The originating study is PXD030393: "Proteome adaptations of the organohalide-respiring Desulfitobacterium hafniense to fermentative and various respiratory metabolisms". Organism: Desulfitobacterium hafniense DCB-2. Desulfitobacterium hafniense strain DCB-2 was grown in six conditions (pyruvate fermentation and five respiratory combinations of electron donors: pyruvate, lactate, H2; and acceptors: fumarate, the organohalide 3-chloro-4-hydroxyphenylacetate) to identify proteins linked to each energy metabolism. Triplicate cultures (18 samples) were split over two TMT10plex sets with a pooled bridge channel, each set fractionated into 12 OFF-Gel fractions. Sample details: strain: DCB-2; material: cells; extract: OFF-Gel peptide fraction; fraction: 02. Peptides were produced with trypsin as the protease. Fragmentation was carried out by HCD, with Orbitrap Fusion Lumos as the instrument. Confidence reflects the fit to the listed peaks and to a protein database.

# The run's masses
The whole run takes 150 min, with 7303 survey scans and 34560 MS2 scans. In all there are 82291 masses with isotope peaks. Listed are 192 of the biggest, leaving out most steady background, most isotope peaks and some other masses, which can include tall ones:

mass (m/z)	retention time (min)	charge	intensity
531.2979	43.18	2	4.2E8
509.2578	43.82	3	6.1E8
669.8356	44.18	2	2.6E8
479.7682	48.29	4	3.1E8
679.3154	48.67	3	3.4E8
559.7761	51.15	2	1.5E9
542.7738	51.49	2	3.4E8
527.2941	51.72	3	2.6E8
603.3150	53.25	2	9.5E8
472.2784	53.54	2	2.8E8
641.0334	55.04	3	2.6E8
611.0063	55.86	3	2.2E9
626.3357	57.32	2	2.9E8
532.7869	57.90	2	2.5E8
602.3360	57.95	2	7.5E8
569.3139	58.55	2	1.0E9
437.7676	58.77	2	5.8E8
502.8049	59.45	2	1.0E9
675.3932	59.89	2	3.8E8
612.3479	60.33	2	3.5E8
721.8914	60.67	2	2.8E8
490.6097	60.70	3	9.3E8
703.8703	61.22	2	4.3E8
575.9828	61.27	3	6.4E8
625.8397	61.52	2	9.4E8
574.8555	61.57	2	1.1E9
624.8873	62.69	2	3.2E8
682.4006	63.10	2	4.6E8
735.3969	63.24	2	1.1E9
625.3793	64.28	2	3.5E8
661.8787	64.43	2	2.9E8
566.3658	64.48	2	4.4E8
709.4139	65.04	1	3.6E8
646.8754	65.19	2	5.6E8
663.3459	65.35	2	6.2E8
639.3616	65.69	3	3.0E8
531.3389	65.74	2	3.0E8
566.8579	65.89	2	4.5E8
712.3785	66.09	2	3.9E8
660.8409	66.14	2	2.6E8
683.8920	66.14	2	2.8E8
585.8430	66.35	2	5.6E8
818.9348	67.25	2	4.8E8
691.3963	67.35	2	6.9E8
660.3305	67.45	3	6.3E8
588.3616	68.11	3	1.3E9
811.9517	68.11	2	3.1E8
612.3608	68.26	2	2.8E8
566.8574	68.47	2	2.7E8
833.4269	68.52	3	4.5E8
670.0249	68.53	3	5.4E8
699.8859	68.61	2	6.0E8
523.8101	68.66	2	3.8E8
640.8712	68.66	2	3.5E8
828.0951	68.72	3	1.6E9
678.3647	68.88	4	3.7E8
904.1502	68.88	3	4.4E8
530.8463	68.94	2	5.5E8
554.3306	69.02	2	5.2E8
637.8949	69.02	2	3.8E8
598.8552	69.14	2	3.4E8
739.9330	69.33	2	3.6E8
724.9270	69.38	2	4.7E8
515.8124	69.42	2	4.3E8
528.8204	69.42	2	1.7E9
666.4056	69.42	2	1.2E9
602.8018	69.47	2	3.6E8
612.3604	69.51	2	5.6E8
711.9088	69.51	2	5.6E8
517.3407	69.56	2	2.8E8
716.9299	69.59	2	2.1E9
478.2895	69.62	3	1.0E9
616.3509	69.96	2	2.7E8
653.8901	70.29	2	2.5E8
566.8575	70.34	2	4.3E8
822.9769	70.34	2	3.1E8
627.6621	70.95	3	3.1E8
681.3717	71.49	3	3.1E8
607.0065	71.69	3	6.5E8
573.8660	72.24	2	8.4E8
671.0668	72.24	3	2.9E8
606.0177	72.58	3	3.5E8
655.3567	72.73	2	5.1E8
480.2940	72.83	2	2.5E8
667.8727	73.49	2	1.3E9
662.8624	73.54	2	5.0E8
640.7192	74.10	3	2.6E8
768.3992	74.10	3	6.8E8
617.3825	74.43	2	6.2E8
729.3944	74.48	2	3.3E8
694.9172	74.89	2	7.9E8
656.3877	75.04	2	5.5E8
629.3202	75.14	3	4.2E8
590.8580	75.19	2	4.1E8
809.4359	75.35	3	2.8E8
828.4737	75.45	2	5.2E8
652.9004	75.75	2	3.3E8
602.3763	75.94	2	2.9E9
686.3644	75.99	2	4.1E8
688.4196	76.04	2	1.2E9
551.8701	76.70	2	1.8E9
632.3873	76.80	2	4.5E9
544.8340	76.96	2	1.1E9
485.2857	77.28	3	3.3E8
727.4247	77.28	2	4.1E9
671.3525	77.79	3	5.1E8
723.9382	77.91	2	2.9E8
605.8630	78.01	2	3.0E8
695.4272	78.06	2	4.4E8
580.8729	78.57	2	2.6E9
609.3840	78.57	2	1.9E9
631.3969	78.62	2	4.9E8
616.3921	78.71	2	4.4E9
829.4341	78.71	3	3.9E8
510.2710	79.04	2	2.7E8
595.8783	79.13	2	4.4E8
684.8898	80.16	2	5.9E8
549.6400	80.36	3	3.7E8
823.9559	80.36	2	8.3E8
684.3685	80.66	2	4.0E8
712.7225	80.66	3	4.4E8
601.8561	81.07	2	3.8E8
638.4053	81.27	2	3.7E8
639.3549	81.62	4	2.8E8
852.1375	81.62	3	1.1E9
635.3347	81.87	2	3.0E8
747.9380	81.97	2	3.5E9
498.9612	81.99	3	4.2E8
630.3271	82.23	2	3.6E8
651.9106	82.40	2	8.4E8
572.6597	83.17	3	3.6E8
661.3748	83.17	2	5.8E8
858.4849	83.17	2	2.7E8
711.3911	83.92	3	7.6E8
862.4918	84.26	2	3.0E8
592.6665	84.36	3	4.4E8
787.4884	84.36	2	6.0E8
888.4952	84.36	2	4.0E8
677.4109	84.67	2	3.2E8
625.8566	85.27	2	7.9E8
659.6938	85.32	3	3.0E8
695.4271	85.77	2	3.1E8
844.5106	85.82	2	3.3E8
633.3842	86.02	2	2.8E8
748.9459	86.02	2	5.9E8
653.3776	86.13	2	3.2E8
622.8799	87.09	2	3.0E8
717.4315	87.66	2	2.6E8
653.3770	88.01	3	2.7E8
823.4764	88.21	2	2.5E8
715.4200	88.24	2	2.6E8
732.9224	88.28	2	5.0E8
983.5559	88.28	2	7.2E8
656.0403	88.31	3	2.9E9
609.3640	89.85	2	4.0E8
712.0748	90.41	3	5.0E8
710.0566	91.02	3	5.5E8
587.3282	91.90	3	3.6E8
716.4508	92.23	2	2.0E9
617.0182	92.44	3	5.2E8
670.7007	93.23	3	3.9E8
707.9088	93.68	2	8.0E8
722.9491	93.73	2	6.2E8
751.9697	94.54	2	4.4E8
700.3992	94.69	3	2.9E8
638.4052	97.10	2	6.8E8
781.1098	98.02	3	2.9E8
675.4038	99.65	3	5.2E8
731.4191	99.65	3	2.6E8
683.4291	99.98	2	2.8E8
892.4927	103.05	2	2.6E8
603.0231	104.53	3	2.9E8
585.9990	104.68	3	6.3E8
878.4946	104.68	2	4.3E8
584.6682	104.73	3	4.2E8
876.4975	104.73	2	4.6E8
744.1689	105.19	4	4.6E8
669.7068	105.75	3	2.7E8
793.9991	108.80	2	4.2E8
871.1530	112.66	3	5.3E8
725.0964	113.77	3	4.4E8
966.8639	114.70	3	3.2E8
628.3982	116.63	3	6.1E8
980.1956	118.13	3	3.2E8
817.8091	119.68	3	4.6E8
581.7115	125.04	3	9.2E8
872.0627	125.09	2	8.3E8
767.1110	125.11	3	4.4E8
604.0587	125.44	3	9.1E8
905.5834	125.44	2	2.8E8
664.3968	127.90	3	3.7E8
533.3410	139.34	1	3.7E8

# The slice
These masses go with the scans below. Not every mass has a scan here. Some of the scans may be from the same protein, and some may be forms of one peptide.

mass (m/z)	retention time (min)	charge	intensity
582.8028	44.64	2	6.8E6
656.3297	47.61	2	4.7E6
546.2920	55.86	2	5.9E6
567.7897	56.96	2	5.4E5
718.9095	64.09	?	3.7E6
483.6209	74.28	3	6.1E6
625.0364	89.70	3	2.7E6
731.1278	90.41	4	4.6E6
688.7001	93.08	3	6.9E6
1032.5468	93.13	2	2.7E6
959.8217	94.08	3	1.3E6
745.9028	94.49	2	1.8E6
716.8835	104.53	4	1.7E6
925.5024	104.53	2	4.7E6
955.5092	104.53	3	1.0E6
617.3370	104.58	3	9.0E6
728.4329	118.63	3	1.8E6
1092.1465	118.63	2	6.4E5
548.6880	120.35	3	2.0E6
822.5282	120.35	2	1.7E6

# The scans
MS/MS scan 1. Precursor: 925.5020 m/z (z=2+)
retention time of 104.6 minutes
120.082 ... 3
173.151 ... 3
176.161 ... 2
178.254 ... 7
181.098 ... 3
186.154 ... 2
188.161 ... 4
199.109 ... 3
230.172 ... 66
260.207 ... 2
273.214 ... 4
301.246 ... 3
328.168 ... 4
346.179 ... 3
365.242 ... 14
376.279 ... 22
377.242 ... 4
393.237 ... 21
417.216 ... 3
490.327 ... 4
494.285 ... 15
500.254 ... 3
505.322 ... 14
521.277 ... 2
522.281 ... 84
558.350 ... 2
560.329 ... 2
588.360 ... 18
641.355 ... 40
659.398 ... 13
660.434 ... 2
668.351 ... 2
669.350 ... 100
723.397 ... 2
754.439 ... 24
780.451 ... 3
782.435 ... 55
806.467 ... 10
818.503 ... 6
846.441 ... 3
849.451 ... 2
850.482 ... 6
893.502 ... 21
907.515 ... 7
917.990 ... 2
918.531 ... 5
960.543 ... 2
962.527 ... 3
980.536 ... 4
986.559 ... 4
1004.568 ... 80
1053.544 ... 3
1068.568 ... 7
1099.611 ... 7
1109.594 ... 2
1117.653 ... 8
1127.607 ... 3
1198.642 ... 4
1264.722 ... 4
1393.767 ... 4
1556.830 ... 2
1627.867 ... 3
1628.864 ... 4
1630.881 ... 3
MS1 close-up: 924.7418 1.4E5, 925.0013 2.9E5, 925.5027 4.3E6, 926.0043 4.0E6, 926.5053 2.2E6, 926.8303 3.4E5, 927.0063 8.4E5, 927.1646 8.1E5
What each peak is: 376.28 y1 +K[+229.1629], 505.32 y2 +E, 723.40 y4 +AM[+15.9949], 1068.57 y7 +PTF, 393.24 b1 +[+229.1629]-Y, 522.28 b2 +E, 669.35 b3 +F, 782.44 b4 +I, 980.54 b6 +PT, 1127.61 b7 +F, 1198.64 b8 +A, 588.36 y3-64, 659.40 y4-64, 806.47 y5-64, 907.52 y6-64, 1004.57 y7-64, 1117.65 y8-64, 1264.72 y9-64, 1393.77 y10-64, 962.53 b6-18, 1109.59 b7-18, 365.24 a1, 494.29 a2, 641.36 a3, 754.44 a4, 1099.61 a7, 893.50 prec-64^2, 181.10 internal PT-18, 199.11 internal PT, 328.17 internal PTF-18, 346.18 internal PTF, 417.22 internal PTFA, 120.08 Imm-F, 230.17 cleaved tag
Match: [+229.1629]-YEFIPTFAM[+15.9949]EK[+229.1629]
Match probability: 99%
Protein: Peptidase T (pepT, B8G1J0)

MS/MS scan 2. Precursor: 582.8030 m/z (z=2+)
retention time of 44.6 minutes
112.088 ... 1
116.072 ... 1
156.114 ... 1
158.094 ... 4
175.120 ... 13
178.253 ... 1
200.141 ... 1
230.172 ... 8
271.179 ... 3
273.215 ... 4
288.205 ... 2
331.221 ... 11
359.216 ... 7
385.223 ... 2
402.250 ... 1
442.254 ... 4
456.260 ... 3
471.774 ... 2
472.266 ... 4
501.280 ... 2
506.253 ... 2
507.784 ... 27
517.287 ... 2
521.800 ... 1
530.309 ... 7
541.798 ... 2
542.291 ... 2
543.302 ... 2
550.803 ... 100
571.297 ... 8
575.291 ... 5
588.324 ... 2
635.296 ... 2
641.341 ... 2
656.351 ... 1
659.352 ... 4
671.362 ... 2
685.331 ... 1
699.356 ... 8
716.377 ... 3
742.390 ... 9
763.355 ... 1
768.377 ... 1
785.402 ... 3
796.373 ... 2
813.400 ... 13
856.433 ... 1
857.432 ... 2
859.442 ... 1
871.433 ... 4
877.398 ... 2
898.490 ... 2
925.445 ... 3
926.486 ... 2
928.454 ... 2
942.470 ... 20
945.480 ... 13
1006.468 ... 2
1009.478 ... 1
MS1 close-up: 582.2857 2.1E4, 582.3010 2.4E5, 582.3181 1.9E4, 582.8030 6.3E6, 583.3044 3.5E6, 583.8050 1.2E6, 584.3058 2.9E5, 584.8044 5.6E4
What each peak is: 175.12 y1 +R, 288.21 y2 +L, 402.25 y3 +N, 530.31 y4 +Q, 659.35 y5 +E, 359.22 b1 +[+229.1629]-E, 506.25 b2 +M[+15.9949], 635.30 b3 +E, 763.36 b4 +Q, 877.40 b5 +N, 158.09 y1-17, 271.18 y2-17, 385.22 y3-17, 641.34 y5-18, 742.39 y6-64, 442.25 b2-64, 571.30 b3-64, 699.36 b4-64, 813.40 b5-64, 926.49 b6-64, 331.22 a1, 550.80 prec-64^2, 112.09 Imm-R-17, 230.17 cleaved tag
Match: [+229.1629]-EM[+15.9949]EQNLR
Match probability: 99%
Protein: Keratin, type I cytoskeletal 9 (KRT9, P35527, Homo sapiens) (or a close relative), a common contaminant

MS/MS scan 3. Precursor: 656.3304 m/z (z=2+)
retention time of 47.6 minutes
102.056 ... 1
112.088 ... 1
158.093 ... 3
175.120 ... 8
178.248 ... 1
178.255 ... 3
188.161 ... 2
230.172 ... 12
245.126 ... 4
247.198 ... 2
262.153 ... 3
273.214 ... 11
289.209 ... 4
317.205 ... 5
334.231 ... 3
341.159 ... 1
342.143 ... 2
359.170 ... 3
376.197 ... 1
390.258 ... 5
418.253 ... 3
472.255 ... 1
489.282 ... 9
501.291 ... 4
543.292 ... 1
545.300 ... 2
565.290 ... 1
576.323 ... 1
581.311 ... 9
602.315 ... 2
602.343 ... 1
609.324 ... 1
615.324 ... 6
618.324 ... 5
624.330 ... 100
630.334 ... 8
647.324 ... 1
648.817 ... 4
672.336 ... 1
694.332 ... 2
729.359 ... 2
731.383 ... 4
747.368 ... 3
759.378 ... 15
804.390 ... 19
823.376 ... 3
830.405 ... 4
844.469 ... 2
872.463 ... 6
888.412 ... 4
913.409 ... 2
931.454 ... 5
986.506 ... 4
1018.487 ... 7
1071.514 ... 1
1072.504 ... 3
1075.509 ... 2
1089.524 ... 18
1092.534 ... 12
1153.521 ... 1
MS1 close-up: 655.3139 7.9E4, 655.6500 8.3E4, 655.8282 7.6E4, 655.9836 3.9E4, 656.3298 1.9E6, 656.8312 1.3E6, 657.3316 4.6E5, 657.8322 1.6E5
What each peak is: 175.12 y1 +R, 262.15 y2 +S, 376.20 y3 +N, 489.28 y4 +L, 618.32 y5 +E, 747.37 y6 +Q[+0.9840], 317.21 b1 +[+229.1629]-S, 418.25 b2 +T, 565.29 b3 +M[+15.9949], 694.33 b4 +Q[+0.9840], 823.38 b5 +E, 158.09 y1-17, 245.13 y2-17, 359.17 y3-17, 472.26 y4-17, 729.36 y6-18, 830.41 y7-64, 931.45 y8-64, 501.29 b3-64, 630.33 b4-64, 759.38 b5-64, 872.46 b6-64, 986.51 b7-64, 289.21 a1, 390.26 a2, 624.33 prec-64^2, 647.32 prec-18^2, 102.06 Imm-E, 112.09 Imm-R-17, 230.17 cleaved tag
Match: [+229.1629]-STM[+15.9949]Q[+0.9840]ELNSR
Match probability: 99%
Protein: Keratin, type I cytoskeletal 9 (KRT9, P35527, Homo sapiens) (or a close relative), a common contaminant

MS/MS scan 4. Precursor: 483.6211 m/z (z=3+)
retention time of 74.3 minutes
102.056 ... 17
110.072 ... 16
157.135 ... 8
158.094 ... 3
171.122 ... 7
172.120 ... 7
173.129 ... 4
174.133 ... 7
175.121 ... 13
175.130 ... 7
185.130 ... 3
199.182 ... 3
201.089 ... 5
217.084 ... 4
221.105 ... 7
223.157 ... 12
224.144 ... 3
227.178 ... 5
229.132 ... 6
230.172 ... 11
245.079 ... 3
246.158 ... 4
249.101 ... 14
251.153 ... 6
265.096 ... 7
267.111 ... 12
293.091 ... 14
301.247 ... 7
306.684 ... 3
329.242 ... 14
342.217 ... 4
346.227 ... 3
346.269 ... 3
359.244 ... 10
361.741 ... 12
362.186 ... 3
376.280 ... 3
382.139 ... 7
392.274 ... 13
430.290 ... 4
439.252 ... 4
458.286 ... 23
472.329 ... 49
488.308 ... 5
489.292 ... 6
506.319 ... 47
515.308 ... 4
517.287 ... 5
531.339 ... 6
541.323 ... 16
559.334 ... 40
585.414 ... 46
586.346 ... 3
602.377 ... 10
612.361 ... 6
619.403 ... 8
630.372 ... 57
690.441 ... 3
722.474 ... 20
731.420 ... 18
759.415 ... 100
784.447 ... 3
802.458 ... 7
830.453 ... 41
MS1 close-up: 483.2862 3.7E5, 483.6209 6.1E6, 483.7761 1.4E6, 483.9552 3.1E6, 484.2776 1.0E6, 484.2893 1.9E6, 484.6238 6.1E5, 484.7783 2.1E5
What each peak is: 376.28 y1 +K[+229.1629], 630.37 b4, 359.24 y1-17, 802.46 y5-17, 612.36 b4-18, 102.06 Imm-E, 230.17 cleaved tag
Match: [+229.1629]-AITDNLSEK[+229.1629]
Match probability: 40%
Protein: Ribosomal silencing factor RsfS (rsfS, B8FUR4), if the peptide is right

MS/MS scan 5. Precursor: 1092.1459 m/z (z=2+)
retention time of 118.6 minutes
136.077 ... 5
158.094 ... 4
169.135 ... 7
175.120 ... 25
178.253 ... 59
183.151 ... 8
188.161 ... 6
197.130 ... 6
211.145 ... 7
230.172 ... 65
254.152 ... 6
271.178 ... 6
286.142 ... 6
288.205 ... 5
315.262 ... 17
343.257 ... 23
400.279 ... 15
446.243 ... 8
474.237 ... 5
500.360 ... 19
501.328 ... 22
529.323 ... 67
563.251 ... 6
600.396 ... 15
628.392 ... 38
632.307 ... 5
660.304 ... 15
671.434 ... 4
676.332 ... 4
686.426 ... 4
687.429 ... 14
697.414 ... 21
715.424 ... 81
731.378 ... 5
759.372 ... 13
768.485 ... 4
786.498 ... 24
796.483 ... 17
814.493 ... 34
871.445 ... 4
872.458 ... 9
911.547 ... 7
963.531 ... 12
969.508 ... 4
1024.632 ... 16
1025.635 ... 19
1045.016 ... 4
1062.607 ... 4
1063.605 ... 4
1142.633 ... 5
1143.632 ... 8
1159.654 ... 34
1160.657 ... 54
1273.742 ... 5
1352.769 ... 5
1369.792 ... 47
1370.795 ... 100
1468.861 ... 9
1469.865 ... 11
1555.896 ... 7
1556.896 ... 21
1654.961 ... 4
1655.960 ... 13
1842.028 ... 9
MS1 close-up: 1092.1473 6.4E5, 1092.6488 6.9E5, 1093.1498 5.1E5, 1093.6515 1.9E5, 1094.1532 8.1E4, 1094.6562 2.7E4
What each peak is: 175.12 y1 +R, 288.21 y2 +L, 500.36 y4 +VI, 686.43 y6 +GE, 963.53 y9 +GGY, 1062.61 y10 +V, 1159.65 y11 +P, 1369.79 y13 +PI, 1468.86 y14 +V, 1555.90 y15 +S, 1654.96 y16 +V, 343.26 b1 +[+229.1629]-I, 400.28 b2 +G, 529.32 b3 +E, 628.39 b4 +V, 715.42 b5 +S, 814.49 b6 +V, 911.55 b7 +P, 1024.63 b8 +I, 158.09 y1-17, 271.18 y2-17, 1142.63 y11-17, 1352.77 y13-17, 697.41 b5-18, 796.48 b6-18, 315.26 a1, 501.33 a3, 600.40 a4, 687.43 a5, 786.50 a6, 169.14 internal VP-28, 183.15 internal PI-28, 197.13 internal VP, 211.15 internal PI, 254.15 internal PVG, 286.14 internal GEV, 474.24 internal PVGGY, 136.08 Imm-Y, 230.17 cleaved tag, 1025.64 b8 M+1, 1063.61 y10 M+1, 1469.87 y14 M+1
Match: [+229.1629]-IGEVSVPIPVGGYGEVILR
Match probability: 99%
Protein: Membrane protein NfeD2 N-terminal transmembrane domain-containing protein (Dhaf_3316, B8G2I4)

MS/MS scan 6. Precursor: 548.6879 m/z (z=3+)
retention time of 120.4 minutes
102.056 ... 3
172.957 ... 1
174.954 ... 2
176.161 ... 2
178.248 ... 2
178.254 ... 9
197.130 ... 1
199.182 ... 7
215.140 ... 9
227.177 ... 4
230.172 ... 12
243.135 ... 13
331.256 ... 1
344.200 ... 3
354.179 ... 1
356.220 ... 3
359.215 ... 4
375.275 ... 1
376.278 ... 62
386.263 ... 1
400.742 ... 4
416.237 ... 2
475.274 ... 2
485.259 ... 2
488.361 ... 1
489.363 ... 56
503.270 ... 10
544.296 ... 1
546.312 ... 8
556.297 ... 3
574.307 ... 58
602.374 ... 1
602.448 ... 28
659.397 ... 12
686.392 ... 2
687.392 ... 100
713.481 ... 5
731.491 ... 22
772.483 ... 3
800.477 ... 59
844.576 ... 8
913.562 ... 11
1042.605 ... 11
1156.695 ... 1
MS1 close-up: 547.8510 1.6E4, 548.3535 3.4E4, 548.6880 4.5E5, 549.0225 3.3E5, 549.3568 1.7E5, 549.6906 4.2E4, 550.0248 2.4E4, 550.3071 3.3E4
What each peak is: 376.28 y1 +K[+229.1629], 489.36 y2 +I, 602.45 y3 +L, 731.49 y4 +E, 844.58 y5 +L, 359.22 b1 +[+229.1629]-E, 416.24 b2 +G, 503.27 b3 +S, 574.31 b4 +A, 687.39 b5 +I, 800.48 b6 +I, 913.56 b7 +L, 1042.61 b8 +E, 713.48 y4-18, 485.26 b3-18, 556.30 b4-18, 475.27 a3, 546.31 a4, 659.40 a5, 772.48 a6, 199.18 internal II-28, 215.14 internal LE-28, 227.18 internal II, 243.14 internal LE, 356.22 internal ILE, 102.06 Imm-E, 230.17 cleaved tag
Match: [+229.1629]-EGSAIILELIK[+229.1629]
Match probability: 99%
Protein: Molybdopterin oxidoreductase (Dhaf_2648, B8FW62)

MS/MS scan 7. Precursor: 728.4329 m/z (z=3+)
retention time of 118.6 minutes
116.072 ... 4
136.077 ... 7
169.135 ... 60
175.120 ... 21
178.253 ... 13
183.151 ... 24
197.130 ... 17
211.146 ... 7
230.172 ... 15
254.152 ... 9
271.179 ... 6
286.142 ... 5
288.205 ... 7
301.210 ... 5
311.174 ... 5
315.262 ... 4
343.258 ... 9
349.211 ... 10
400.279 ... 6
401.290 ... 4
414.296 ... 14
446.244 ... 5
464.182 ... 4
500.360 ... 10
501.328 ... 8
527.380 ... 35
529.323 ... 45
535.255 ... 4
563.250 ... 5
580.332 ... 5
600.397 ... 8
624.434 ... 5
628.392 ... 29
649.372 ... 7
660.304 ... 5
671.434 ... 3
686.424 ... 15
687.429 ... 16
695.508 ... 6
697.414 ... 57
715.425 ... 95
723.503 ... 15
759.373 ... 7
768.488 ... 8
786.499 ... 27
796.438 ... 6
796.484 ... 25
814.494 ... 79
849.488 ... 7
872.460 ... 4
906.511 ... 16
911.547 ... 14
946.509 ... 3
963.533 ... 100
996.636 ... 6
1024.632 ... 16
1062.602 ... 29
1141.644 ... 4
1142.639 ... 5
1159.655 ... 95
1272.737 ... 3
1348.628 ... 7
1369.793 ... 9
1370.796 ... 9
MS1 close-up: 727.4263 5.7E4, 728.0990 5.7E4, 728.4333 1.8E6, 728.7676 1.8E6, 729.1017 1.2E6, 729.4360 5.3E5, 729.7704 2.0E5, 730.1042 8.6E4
Same neutral mass as scan 5, in a different charge state and at about the same time. The peaks in common include that scan's y1, y2, y4, y6, y9, y10, y11 and y13.
What each peak is: 175.12 y1 +R, 288.21 y2 +L, 401.29 y3 +I, 500.36 y4 +V, 686.42 y6 +GE, 849.49 y7 +Y, 906.51 y8 +G, 963.53 y9 +G, 1062.60 y10 +V, 1159.66 y11 +P, 580.33 y11^2, 1272.74 y12 +I, 1369.79 y13 +P, 343.26 b1 +[+229.1629]-I, 400.28 b2 +G, 529.32 b3 +E, 628.39 b4 +V, 715.43 b5 +S, 814.49 b6 +V, 911.55 b7 +P, 1024.63 b8 +I, 271.18 y2-17, 946.51 y9-17, 1141.64 y11-18, 1142.64 y11-17, 697.41 b5-18, 796.48 b6-18, 315.26 a1, 501.33 a3, 600.40 a4, 687.43 a5, 786.50 a6, 996.64 a8, 169.14 internal VP-28, 183.15 internal PI-28, 197.13 internal VP, 211.15 internal PI, 254.15 internal PVG, 286.14 internal GEV, 311.17 internal PVGG, 136.08 Imm-Y, 230.17 cleaved tag, 1370.80 y13 M+1
Match: [+229.1629]-IGEVSVPIPVGGYGEVILR
Match probability: 99%
Protein: Membrane protein NfeD2 N-terminal transmembrane domain-containing protein (Dhaf_3316, B8G2I4)

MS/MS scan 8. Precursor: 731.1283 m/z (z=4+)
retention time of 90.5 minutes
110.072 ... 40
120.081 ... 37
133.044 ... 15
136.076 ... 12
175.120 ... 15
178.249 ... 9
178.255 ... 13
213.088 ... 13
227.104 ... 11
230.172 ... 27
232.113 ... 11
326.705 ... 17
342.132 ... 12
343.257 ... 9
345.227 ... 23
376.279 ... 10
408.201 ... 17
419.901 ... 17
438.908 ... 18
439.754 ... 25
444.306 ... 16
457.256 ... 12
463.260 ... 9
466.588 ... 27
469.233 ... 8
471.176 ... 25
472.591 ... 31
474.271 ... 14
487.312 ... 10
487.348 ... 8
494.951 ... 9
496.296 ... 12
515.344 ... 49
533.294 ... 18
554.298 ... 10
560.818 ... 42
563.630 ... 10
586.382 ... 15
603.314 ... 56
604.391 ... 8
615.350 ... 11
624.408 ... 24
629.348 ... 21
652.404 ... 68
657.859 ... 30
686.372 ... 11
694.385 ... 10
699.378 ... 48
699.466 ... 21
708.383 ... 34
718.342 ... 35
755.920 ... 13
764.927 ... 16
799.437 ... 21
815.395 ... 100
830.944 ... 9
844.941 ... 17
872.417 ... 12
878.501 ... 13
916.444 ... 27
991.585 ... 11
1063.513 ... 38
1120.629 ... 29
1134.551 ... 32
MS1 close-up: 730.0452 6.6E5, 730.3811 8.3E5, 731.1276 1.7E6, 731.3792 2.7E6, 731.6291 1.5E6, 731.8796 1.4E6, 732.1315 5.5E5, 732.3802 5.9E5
What each peak is: 175.12 y1 +R, 345.23 y3 +IG, 474.27 y4 +E, 603.31 y5 +E, 718.34 y6 +D, 815.40 y7 +P, 408.20 y7^2, 916.44 y8 +T, 1063.51 y9 +F, 1134.55 y10 +A, 343.26 b1 +[+229.1629]-L, 444.31 b2 +T, 515.34 b3 +A, 652.40 b4 +H, 326.71 b4^2, 878.50 b6 +PE, 439.75 b6^2, 991.59 b7 +I, 496.30 b7^2, 1120.63 b8 +E, 560.82 b8^2, 629.35 b9^2 +H, 419.90 b9^3, 657.86 b10^2 +G, 438.91 b10^3, 708.38 b11^2 +T, 472.59 b11^3, 764.93 b12^2 +I, 844.94 b13^2 +C[+57.0215], 563.63 b13^3, 699.38 b11-18^2, 755.92 b12-18^2, 487.35 a3, 624.41 a4, 213.09 internal PD, 227.10 internal PE, 342.13 internal PDE, 469.23 internal PEIE, 471.18 internal PDEE, 110.07 Imm-H, 120.08 Imm-F, 133.04 Imm-C(cam), 230.17 cleaved tag
Match: [+229.1629]-LTAHPEIEHGTIC[+57.0215]VAFTPDEEIGR
Match probability: 99%
Protein: Peptidase T (pepT, B8G1J0)

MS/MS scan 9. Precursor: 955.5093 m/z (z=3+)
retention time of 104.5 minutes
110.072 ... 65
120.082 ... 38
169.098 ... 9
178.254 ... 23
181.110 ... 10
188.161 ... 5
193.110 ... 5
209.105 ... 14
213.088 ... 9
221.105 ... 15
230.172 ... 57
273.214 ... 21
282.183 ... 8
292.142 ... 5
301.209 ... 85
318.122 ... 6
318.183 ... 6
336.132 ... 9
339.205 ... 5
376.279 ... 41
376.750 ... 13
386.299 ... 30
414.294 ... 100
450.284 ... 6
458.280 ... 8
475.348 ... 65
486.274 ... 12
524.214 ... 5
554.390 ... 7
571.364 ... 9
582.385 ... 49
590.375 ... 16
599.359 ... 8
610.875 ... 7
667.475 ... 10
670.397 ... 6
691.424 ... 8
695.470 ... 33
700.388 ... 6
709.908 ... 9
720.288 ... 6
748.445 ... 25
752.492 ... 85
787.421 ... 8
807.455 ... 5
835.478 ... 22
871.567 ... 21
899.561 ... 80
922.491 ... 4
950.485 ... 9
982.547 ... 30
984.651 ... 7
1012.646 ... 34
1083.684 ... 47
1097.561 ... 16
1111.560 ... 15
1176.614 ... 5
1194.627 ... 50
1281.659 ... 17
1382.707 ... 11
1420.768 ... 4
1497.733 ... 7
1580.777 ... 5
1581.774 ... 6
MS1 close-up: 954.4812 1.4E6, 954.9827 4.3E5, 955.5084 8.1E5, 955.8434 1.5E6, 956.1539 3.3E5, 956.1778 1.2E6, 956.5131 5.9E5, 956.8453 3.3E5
What each peak is: 376.28 y1 +K[+229.1629], 475.35 y2 +V, 590.38 y3 +D, 691.42 y4 +T, 748.45 y5 +G, 835.48 y6 +S, 982.55 y7 +F, 1194.63 y9 +PD, 1281.66 y10 +S, 1382.71 y11 +T, 1497.73 y12 +D, 301.21 b1 +[+229.1629]-A, 414.29 b2 +I, 582.39 b4 +PA, 695.47 b5 +I, 752.49 b6 +G, 899.56 b7 +F, 1012.65 b8 +I, 1083.68 b9 +A, 610.88 b10^2 +H, 1176.61 y9-18, 1580.78 y13-64, 273.21 a1, 386.30 a2, 554.39 a4, 667.48 a5, 871.57 a7, 984.65 a8, 169.10 internal PA, 181.11 internal AH-28, 209.11 internal AH, 213.09 internal PD, 282.18 internal IPA, 318.18 internal IGF, 339.21 internal PAIG, 486.27 internal PAIGF, 599.36 internal PAIGFI, 110.07 Imm-H, 120.08 Imm-F, 230.17 cleaved tag, 1581.77 y13-64 M+1
Match: [+229.1629]-AIPAIGFIAHM[+15.9949]DTSPDFSGTDVK[+229.1629]
Match probability: 99%
Protein: Peptidase T (pepT, B8G1J0)

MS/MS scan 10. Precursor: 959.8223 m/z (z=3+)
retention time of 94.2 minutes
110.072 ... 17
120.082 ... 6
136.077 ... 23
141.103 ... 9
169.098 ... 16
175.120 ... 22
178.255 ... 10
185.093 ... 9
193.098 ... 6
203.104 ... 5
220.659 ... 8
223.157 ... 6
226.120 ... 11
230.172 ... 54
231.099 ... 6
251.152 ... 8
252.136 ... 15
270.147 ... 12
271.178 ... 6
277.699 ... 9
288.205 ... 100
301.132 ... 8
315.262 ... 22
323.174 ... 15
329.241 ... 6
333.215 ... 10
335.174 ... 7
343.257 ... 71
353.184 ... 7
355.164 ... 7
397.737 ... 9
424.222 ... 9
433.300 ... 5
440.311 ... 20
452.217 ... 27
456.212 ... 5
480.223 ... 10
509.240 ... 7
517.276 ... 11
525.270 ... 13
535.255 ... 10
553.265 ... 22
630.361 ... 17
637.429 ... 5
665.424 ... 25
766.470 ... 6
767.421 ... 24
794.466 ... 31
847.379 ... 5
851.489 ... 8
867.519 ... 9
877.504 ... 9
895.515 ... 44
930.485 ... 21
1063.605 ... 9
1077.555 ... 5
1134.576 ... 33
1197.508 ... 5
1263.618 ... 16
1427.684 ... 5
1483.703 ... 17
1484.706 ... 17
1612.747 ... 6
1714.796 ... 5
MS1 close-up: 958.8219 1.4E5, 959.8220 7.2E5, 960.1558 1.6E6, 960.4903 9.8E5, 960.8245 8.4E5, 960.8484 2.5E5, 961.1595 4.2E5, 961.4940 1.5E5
What each peak is: 175.12 y1 +R, 288.21 y2 +I, 517.28 y4 +ND, 630.36 y5 +L, 767.42 y6 +H, 930.49 y7 +Y, 1077.56 y8 +F, 1134.58 y9 +G, 1263.62 y10 +E, 1483.70 y12 +GY, 1612.75 y13 +E, 343.26 b1 +[+229.1629]-L, 440.31 b2 +P, 665.42 b4 +PQ, 794.47 b5 +E, 895.52 b6 +T, 1063.61 b8 +PA, 271.18 y2-17, 877.50 b6-18, 315.26 a1, 637.43 a4, 766.47 a5, 867.52 a6, 141.10 internal PA-28, 169.10 internal PA, 185.09 internal TT-18, 203.10 internal TT, 223.16 internal HL-28, 226.12 internal PQ, 231.10 internal ET, 251.15 internal HL, 252.14 internal TPA-18, 270.15 internal TPA, 301.13 internal YH, 323.17 internal PPQ, 355.16 internal PQE, 452.22 internal PPQE, 456.21 internal PQET, 480.22 internal HLND, 553.27 internal PPQET, 110.07 Imm-H, 120.08 Imm-F, 136.08 Imm-Y, 230.17 cleaved tag, 1484.71 y12 M+1
Match: [+229.1629]-LPPQETPATTEGYEGFYHLNDIR
Match probability: 99%
Protein: Peptidase T (pepT, B8G1J0)

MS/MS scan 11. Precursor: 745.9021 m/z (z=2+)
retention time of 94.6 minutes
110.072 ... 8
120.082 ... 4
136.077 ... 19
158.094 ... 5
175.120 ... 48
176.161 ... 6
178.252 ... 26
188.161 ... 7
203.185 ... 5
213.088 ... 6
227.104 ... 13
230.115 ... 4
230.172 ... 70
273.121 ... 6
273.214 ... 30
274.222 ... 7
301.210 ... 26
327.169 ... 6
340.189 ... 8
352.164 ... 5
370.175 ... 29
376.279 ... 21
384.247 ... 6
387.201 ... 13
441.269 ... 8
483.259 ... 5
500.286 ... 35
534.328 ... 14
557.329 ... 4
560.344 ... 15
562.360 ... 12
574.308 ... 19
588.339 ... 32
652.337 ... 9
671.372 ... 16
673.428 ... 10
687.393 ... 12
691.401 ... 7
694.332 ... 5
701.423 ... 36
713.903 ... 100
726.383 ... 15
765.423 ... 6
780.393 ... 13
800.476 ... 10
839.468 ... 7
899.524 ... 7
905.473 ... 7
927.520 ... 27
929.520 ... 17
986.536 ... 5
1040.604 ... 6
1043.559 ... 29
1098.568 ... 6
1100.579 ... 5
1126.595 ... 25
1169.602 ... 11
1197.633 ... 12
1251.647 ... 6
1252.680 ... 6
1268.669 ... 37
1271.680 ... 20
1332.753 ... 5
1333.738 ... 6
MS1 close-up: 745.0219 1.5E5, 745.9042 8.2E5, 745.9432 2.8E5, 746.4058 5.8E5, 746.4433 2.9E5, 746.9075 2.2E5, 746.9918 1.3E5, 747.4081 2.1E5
What each peak is: 175.12 y1 +R, 387.20 y3 +PD, 500.29 y4 +L, 726.38 y6 +PE, 839.47 y7 +L, 986.54 y8 +F, 1043.56 y9 +G, 301.21 b1 +[+229.1629]-A, 652.34 b4 +M[+15.9949]GF, 765.42 b5 +L, 158.09 y1-17, 273.12 y2-17, 370.18 y3-17, 483.26 y4-17, 1126.60 y10-64, 384.25 b2-64, 441.27 b3-64, 588.34 b4-64, 701.42 b5-64, 927.52 b7-64, 1040.60 b8-64, 1252.68 b10-64, 273.21 a1, 713.90 prec-64^2, 340.19 internal LPE, 120.08 Imm-F, 230.17 cleaved tag
Match: [+229.1629]-AM[+15.9949]GFLPELPDR
Match probability: 99%
Protein: Molybdopterin oxidoreductase (Dhaf_2648, B8FW62)

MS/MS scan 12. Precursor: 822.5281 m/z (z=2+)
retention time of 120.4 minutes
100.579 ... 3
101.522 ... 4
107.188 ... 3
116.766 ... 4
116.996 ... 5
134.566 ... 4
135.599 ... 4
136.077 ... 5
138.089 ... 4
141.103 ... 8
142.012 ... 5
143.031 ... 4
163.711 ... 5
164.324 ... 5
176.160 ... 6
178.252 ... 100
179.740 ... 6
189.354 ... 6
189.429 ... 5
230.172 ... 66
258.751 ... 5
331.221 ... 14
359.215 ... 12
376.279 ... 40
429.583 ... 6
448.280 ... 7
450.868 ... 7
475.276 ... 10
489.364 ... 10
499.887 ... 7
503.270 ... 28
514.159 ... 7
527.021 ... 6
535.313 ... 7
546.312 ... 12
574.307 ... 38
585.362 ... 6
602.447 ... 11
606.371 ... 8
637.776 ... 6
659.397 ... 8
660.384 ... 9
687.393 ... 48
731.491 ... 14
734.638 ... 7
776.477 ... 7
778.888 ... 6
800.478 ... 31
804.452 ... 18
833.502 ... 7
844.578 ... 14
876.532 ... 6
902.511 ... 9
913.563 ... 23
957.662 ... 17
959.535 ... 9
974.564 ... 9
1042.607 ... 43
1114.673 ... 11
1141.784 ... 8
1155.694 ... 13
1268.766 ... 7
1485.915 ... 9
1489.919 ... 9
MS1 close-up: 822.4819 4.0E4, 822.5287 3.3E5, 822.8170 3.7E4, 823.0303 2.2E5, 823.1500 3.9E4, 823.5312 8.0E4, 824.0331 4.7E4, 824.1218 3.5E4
The same neutral mass as scan 6, in a different charge state and at about the same time. Shared peaks include that scan's b6, b7, b8, y1, y2, y3, y4 and y5.
What each peak is: 376.28 y1 +K[+229.1629], 489.36 y2 +I, 602.45 y3 +L, 731.49 y4 +E, 844.58 y5 +L, 957.66 y6 +I, 1141.78 y8 +AI, 359.22 b1 +[+229.1629]-E, 503.27 b3 +GS, 574.31 b4 +A, 687.39 b5 +I, 800.48 b6 +I, 913.56 b7 +L, 1042.61 b8 +E, 1155.69 b9 +L, 1268.77 b10 +I, 331.22 a1, 475.28 a3, 546.31 a4, 659.40 a5, 230.17 cleaved tag
Match: [+229.1629]-EGSAIILELIK[+229.1629]
Match probability: 99%
Protein: Molybdopterin oxidoreductase (Dhaf_2648, B8FW62)

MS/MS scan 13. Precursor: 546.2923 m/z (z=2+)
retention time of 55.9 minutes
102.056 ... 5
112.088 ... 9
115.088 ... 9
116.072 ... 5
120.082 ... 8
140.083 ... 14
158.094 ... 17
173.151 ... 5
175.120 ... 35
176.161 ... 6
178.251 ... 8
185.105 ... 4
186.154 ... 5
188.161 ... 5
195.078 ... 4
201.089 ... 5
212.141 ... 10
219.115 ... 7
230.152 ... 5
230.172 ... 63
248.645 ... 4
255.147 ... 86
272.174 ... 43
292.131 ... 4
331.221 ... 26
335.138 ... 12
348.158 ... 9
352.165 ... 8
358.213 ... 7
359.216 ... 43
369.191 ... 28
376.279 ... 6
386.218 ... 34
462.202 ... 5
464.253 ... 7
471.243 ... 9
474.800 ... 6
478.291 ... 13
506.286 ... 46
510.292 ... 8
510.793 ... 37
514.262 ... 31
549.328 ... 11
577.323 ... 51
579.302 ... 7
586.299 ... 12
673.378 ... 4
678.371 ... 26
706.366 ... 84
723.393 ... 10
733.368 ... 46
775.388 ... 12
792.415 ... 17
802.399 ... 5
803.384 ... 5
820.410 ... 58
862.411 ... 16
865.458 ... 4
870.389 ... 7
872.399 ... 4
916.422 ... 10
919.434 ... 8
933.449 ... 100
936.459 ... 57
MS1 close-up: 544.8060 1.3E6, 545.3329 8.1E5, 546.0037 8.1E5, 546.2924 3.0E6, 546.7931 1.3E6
What each peak is: 175.12 y1 +R, 272.17 y2 +P, 386.22 y3 +N, 586.30 y5 +AE, 733.37 y6 +F, 359.22 b1 +[+229.1629]-E, 506.29 b2 +F, 577.32 b3 +A, 706.37 b4 +E, 820.41 b5 +N, 158.09 y1-17, 255.15 y2-17, 369.19 y3-17, 802.40 b5-18, 803.38 b5-17, 331.22 a1, 478.29 a2, 549.33 a3, 678.37 a4, 792.42 a5, 201.09 internal AE, 219.12 internal FA, 348.16 internal FAE, 462.20 internal FAEN, 102.06 Imm-E, 112.09 Imm-R-17, 120.08 Imm-F, 230.17 cleaved tag
Match: [+229.1629]-EFAENPR
Match probability: 99%
Protein: Molybdopterin oxidoreductase (Dhaf_2648, B8FW62)

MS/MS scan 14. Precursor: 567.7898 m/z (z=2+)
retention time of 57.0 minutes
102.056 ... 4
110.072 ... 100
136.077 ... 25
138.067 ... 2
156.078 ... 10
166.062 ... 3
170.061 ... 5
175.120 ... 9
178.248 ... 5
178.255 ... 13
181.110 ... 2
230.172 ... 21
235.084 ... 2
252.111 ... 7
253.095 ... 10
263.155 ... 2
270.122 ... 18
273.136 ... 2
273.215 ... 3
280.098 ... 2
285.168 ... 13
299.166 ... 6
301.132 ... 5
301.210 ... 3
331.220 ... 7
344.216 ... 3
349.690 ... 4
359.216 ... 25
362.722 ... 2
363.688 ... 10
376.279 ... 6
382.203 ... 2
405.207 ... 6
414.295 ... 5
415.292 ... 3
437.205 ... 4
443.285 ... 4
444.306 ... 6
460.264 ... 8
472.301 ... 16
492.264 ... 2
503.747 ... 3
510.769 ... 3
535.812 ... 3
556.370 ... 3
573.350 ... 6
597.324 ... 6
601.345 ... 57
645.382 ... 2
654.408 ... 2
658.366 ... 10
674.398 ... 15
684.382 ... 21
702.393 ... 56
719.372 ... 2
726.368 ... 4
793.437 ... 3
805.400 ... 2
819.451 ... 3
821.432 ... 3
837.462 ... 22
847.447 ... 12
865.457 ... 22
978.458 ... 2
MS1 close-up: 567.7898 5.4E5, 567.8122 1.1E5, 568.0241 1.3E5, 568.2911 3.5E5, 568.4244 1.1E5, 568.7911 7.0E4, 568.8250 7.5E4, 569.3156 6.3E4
What each peak is: 270.12 y2 +HN, 359.22 b1 +[+229.1629]-E, 472.30 b2 +I, 601.35 b3 +E, 702.39 b4 +T, 865.46 b5 +Y, 252.11 y2-18, 253.10 y2-17, 684.38 b4-18, 847.45 b5-18, 331.22 a1, 444.31 a2, 573.35 a3, 674.40 a4, 837.46 a5, 273.14 internal YH-28, 301.13 internal YH, 102.06 Imm-E, 110.07 Imm-H, 136.08 Imm-Y, 230.17 cleaved tag
Match: [+229.1629]-EIETYHN
Match probability: 90%
Protein: Keratin, type I cytoskeletal 9 (KRT9, P35527, Homo sapiens) (or a close relative), a common contaminant

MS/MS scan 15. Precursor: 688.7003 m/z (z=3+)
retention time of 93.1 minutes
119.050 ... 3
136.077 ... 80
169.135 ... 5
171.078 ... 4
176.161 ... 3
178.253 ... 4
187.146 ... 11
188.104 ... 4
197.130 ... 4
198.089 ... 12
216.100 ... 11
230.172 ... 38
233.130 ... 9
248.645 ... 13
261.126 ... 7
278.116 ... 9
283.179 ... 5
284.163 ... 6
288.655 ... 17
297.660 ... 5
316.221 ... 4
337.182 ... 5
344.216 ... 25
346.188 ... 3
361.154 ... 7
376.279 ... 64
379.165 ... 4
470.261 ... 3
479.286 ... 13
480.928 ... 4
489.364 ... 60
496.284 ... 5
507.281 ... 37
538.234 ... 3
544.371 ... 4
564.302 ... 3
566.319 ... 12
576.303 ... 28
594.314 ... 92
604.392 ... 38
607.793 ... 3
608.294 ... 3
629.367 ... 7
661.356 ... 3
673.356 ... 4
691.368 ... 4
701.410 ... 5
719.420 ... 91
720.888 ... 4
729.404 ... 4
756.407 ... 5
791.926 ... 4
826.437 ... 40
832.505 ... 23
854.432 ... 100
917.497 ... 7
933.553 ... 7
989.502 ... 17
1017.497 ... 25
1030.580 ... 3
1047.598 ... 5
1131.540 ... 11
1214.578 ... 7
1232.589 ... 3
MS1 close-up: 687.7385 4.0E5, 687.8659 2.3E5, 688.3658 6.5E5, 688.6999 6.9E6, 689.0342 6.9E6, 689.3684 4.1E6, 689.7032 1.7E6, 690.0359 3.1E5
What each peak is: 376.28 y1 +K[+229.1629], 489.36 y2 +L, 604.39 y3 +D, 719.42 y4 +D, 832.51 y5 +I, 933.55 y6 +T, 1047.60 y7 +N, 344.22 b1 +[+229.1629]-N, 507.28 b2 +Y, 594.31 b3 +S, 691.37 b4 +P, 854.43 b5 +Y, 1017.50 b6 +Y, 1131.54 b7 +N, 1232.59 b8 +T, 701.41 y4-18, 1030.58 y7-17, 576.30 b3-18, 673.36 b4-18, 1214.58 b8-18, 316.22 a1, 479.29 a2, 566.32 a3, 826.44 a5, 989.50 a6, 188.10 internal NT-28, 198.09 internal NT-18, 216.10 internal NT, 233.13 internal PY-28, 261.13 internal PY, 278.12 internal YN, 361.15 internal YNT-18, 379.17 internal YNT, 538.23 internal PYYN, 136.08 Imm-Y, 230.17 cleaved tag
Match: [+229.1629]-NYSPYYNTIDDLK[+229.1629]
Match probability: 99%
Protein: Keratin, type I cytoskeletal 9 (KRT9, P35527, Homo sapiens) (or a close relative), a common contaminant

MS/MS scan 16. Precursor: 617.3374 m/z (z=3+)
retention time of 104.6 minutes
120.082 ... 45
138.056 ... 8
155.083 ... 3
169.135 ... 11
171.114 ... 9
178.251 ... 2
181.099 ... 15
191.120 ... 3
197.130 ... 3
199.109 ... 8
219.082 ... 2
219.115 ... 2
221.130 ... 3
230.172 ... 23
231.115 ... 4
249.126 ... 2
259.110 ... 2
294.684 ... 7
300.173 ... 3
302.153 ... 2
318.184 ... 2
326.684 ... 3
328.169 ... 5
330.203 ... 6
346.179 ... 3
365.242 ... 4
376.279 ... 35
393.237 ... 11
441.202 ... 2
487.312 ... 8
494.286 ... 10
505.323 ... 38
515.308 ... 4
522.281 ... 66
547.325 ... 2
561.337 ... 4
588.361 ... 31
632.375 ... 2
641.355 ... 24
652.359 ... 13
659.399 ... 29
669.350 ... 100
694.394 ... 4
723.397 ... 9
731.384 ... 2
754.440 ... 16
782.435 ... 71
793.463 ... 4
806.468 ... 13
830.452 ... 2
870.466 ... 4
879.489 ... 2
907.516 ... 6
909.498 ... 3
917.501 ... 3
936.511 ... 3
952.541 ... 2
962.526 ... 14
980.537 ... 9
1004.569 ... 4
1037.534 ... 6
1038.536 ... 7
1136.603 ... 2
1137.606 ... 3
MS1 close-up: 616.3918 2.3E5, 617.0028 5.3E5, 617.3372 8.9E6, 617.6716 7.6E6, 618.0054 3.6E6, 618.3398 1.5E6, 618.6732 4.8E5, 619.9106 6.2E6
Same neutral mass as scan 1, at another charge and at about the same time. Shared peaks include that scan's b1, b2, b3, b4, b6, y1, y2 and y4.
What each peak is: 376.28 y1 +K[+229.1629], 505.32 y2 +E, 652.36 y3 +M[+15.9949], 326.68 y3^2, 723.40 y4 +A, 870.47 y5 +F, 393.24 b1 +[+229.1629]-Y, 522.28 b2 +E, 669.35 b3 +F, 782.44 b4 +I, 879.49 b5 +P, 980.54 b6 +T, 487.31 y2-18, 588.36 y3-64, 294.68 y3-64^2, 659.40 y4-64, 806.47 y5-64, 907.52 y6-64, 1004.57 y7-64, 962.53 b6-18, 365.24 a1, 494.29 a2, 641.36 a3, 754.44 a4, 952.54 a6, 171.11 internal PT-28, 181.10 internal PT-18, 191.12 internal FA-28, 199.11 internal PT, 219.08 internal AM[+15.9949], 219.12 internal FA, 221.13 internal TF-28, 231.12 internal TF-18, 249.13 internal TF, 328.17 internal PTF-18, 346.18 internal PTF, 120.08 Imm-F, 230.17 cleaved tag
Match: [+229.1629]-YEFIPTFAM[+15.9949]EK[+229.1629]
Match probability: 99%
Protein: Peptidase T (pepT, B8G1J0)

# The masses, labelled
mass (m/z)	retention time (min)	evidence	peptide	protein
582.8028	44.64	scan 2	[+229.1629]-EM[+15.9949]EQNLR	KRT9 of Homo sapiens (or a close relative), a contaminant
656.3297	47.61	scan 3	[+229.1629]-STM[+15.9949]Q[+0.9840]ELNSR	KRT9 of Homo sapiens (or a close relative), a contaminant
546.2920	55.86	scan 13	[+229.1629]-EFAENPR	Molybdopterin oxidoreductase (B8FW62)
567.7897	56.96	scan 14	[+229.1629]-EIETYHN	KRT9 of Homo sapiens (or a close relative), a contaminant
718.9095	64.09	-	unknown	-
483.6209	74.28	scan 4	[+229.1629]-AITDNLSEK[+229.1629] (only a guess)	rsfS, if the peptide is right
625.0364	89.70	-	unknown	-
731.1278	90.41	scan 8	[+229.1629]-LTAHPEIEHGTIC[+57.0215]VAFTPDEEIGR	pepT
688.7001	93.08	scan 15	[+229.1629]-NYSPYYNTIDDLK[+229.1629]	KRT9 of Homo sapiens (or a close relative), a contaminant
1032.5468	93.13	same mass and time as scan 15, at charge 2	[+229.1629]-NYSPYYNTIDDLK[+229.1629]	KRT9 of Homo sapiens (or a close relative), a contaminant
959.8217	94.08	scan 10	[+229.1629]-LPPQETPATTEGYEGFYHLNDIR	pepT
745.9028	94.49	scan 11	[+229.1629]-AM[+15.9949]GFLPELPDR	Molybdopterin oxidoreductase (B8FW62)
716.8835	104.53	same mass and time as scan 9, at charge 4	[+229.1629]-AIPAIGFIAHM[+15.9949]DTSPDFSGTDVK[+229.1629]	pepT
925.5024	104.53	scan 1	[+229.1629]-YEFIPTFAM[+15.9949]EK[+229.1629]	pepT
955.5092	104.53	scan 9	[+229.1629]-AIPAIGFIAHM[+15.9949]DTSPDFSGTDVK[+229.1629]	pepT
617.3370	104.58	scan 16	[+229.1629]-YEFIPTFAM[+15.9949]EK[+229.1629]	pepT
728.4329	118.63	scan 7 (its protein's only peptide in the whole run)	[+229.1629]-IGEVSVPIPVGGYGEVILR	Membrane protein NfeD2 N-terminal transmembrane domain-containing protein (B8G2I4) (rests on one peptide)
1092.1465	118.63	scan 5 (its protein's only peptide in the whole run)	[+229.1629]-IGEVSVPIPVGGYGEVILR	Membrane protein NfeD2 N-terminal transmembrane domain-containing protein (B8G2I4) (rests on one peptide)
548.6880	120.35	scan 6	[+229.1629]-EGSAIILELIK[+229.1629]	Molybdopterin oxidoreductase (B8FW62)
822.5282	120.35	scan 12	[+229.1629]-EGSAIILELIK[+229.1629]	Molybdopterin oxidoreductase (B8FW62)

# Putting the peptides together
- Scans 1, 8, 9, 10 and 16: 4 peptides of Peptidase T (pepT, B8G1J0). These scans cover residues 68-90, 155-178, 246-268 and 382-392 of its 410 residues.
- Scans 2, 3, 14 and 15: 4 peptides of Keratin, type I cytoskeletal 9 (KRT9, P35527, Homo sapiens), a common contaminant. These scans cover residues 155-163, 200-212, 244-250 and 450-456 of its 623 residues.
- Scans 6, 11, 12 and 13: 3 peptides of Molybdopterin oxidoreductase (Dhaf_2648, B8FW62). These scans cover residues 186-192 and 464-485 of its 747 residues.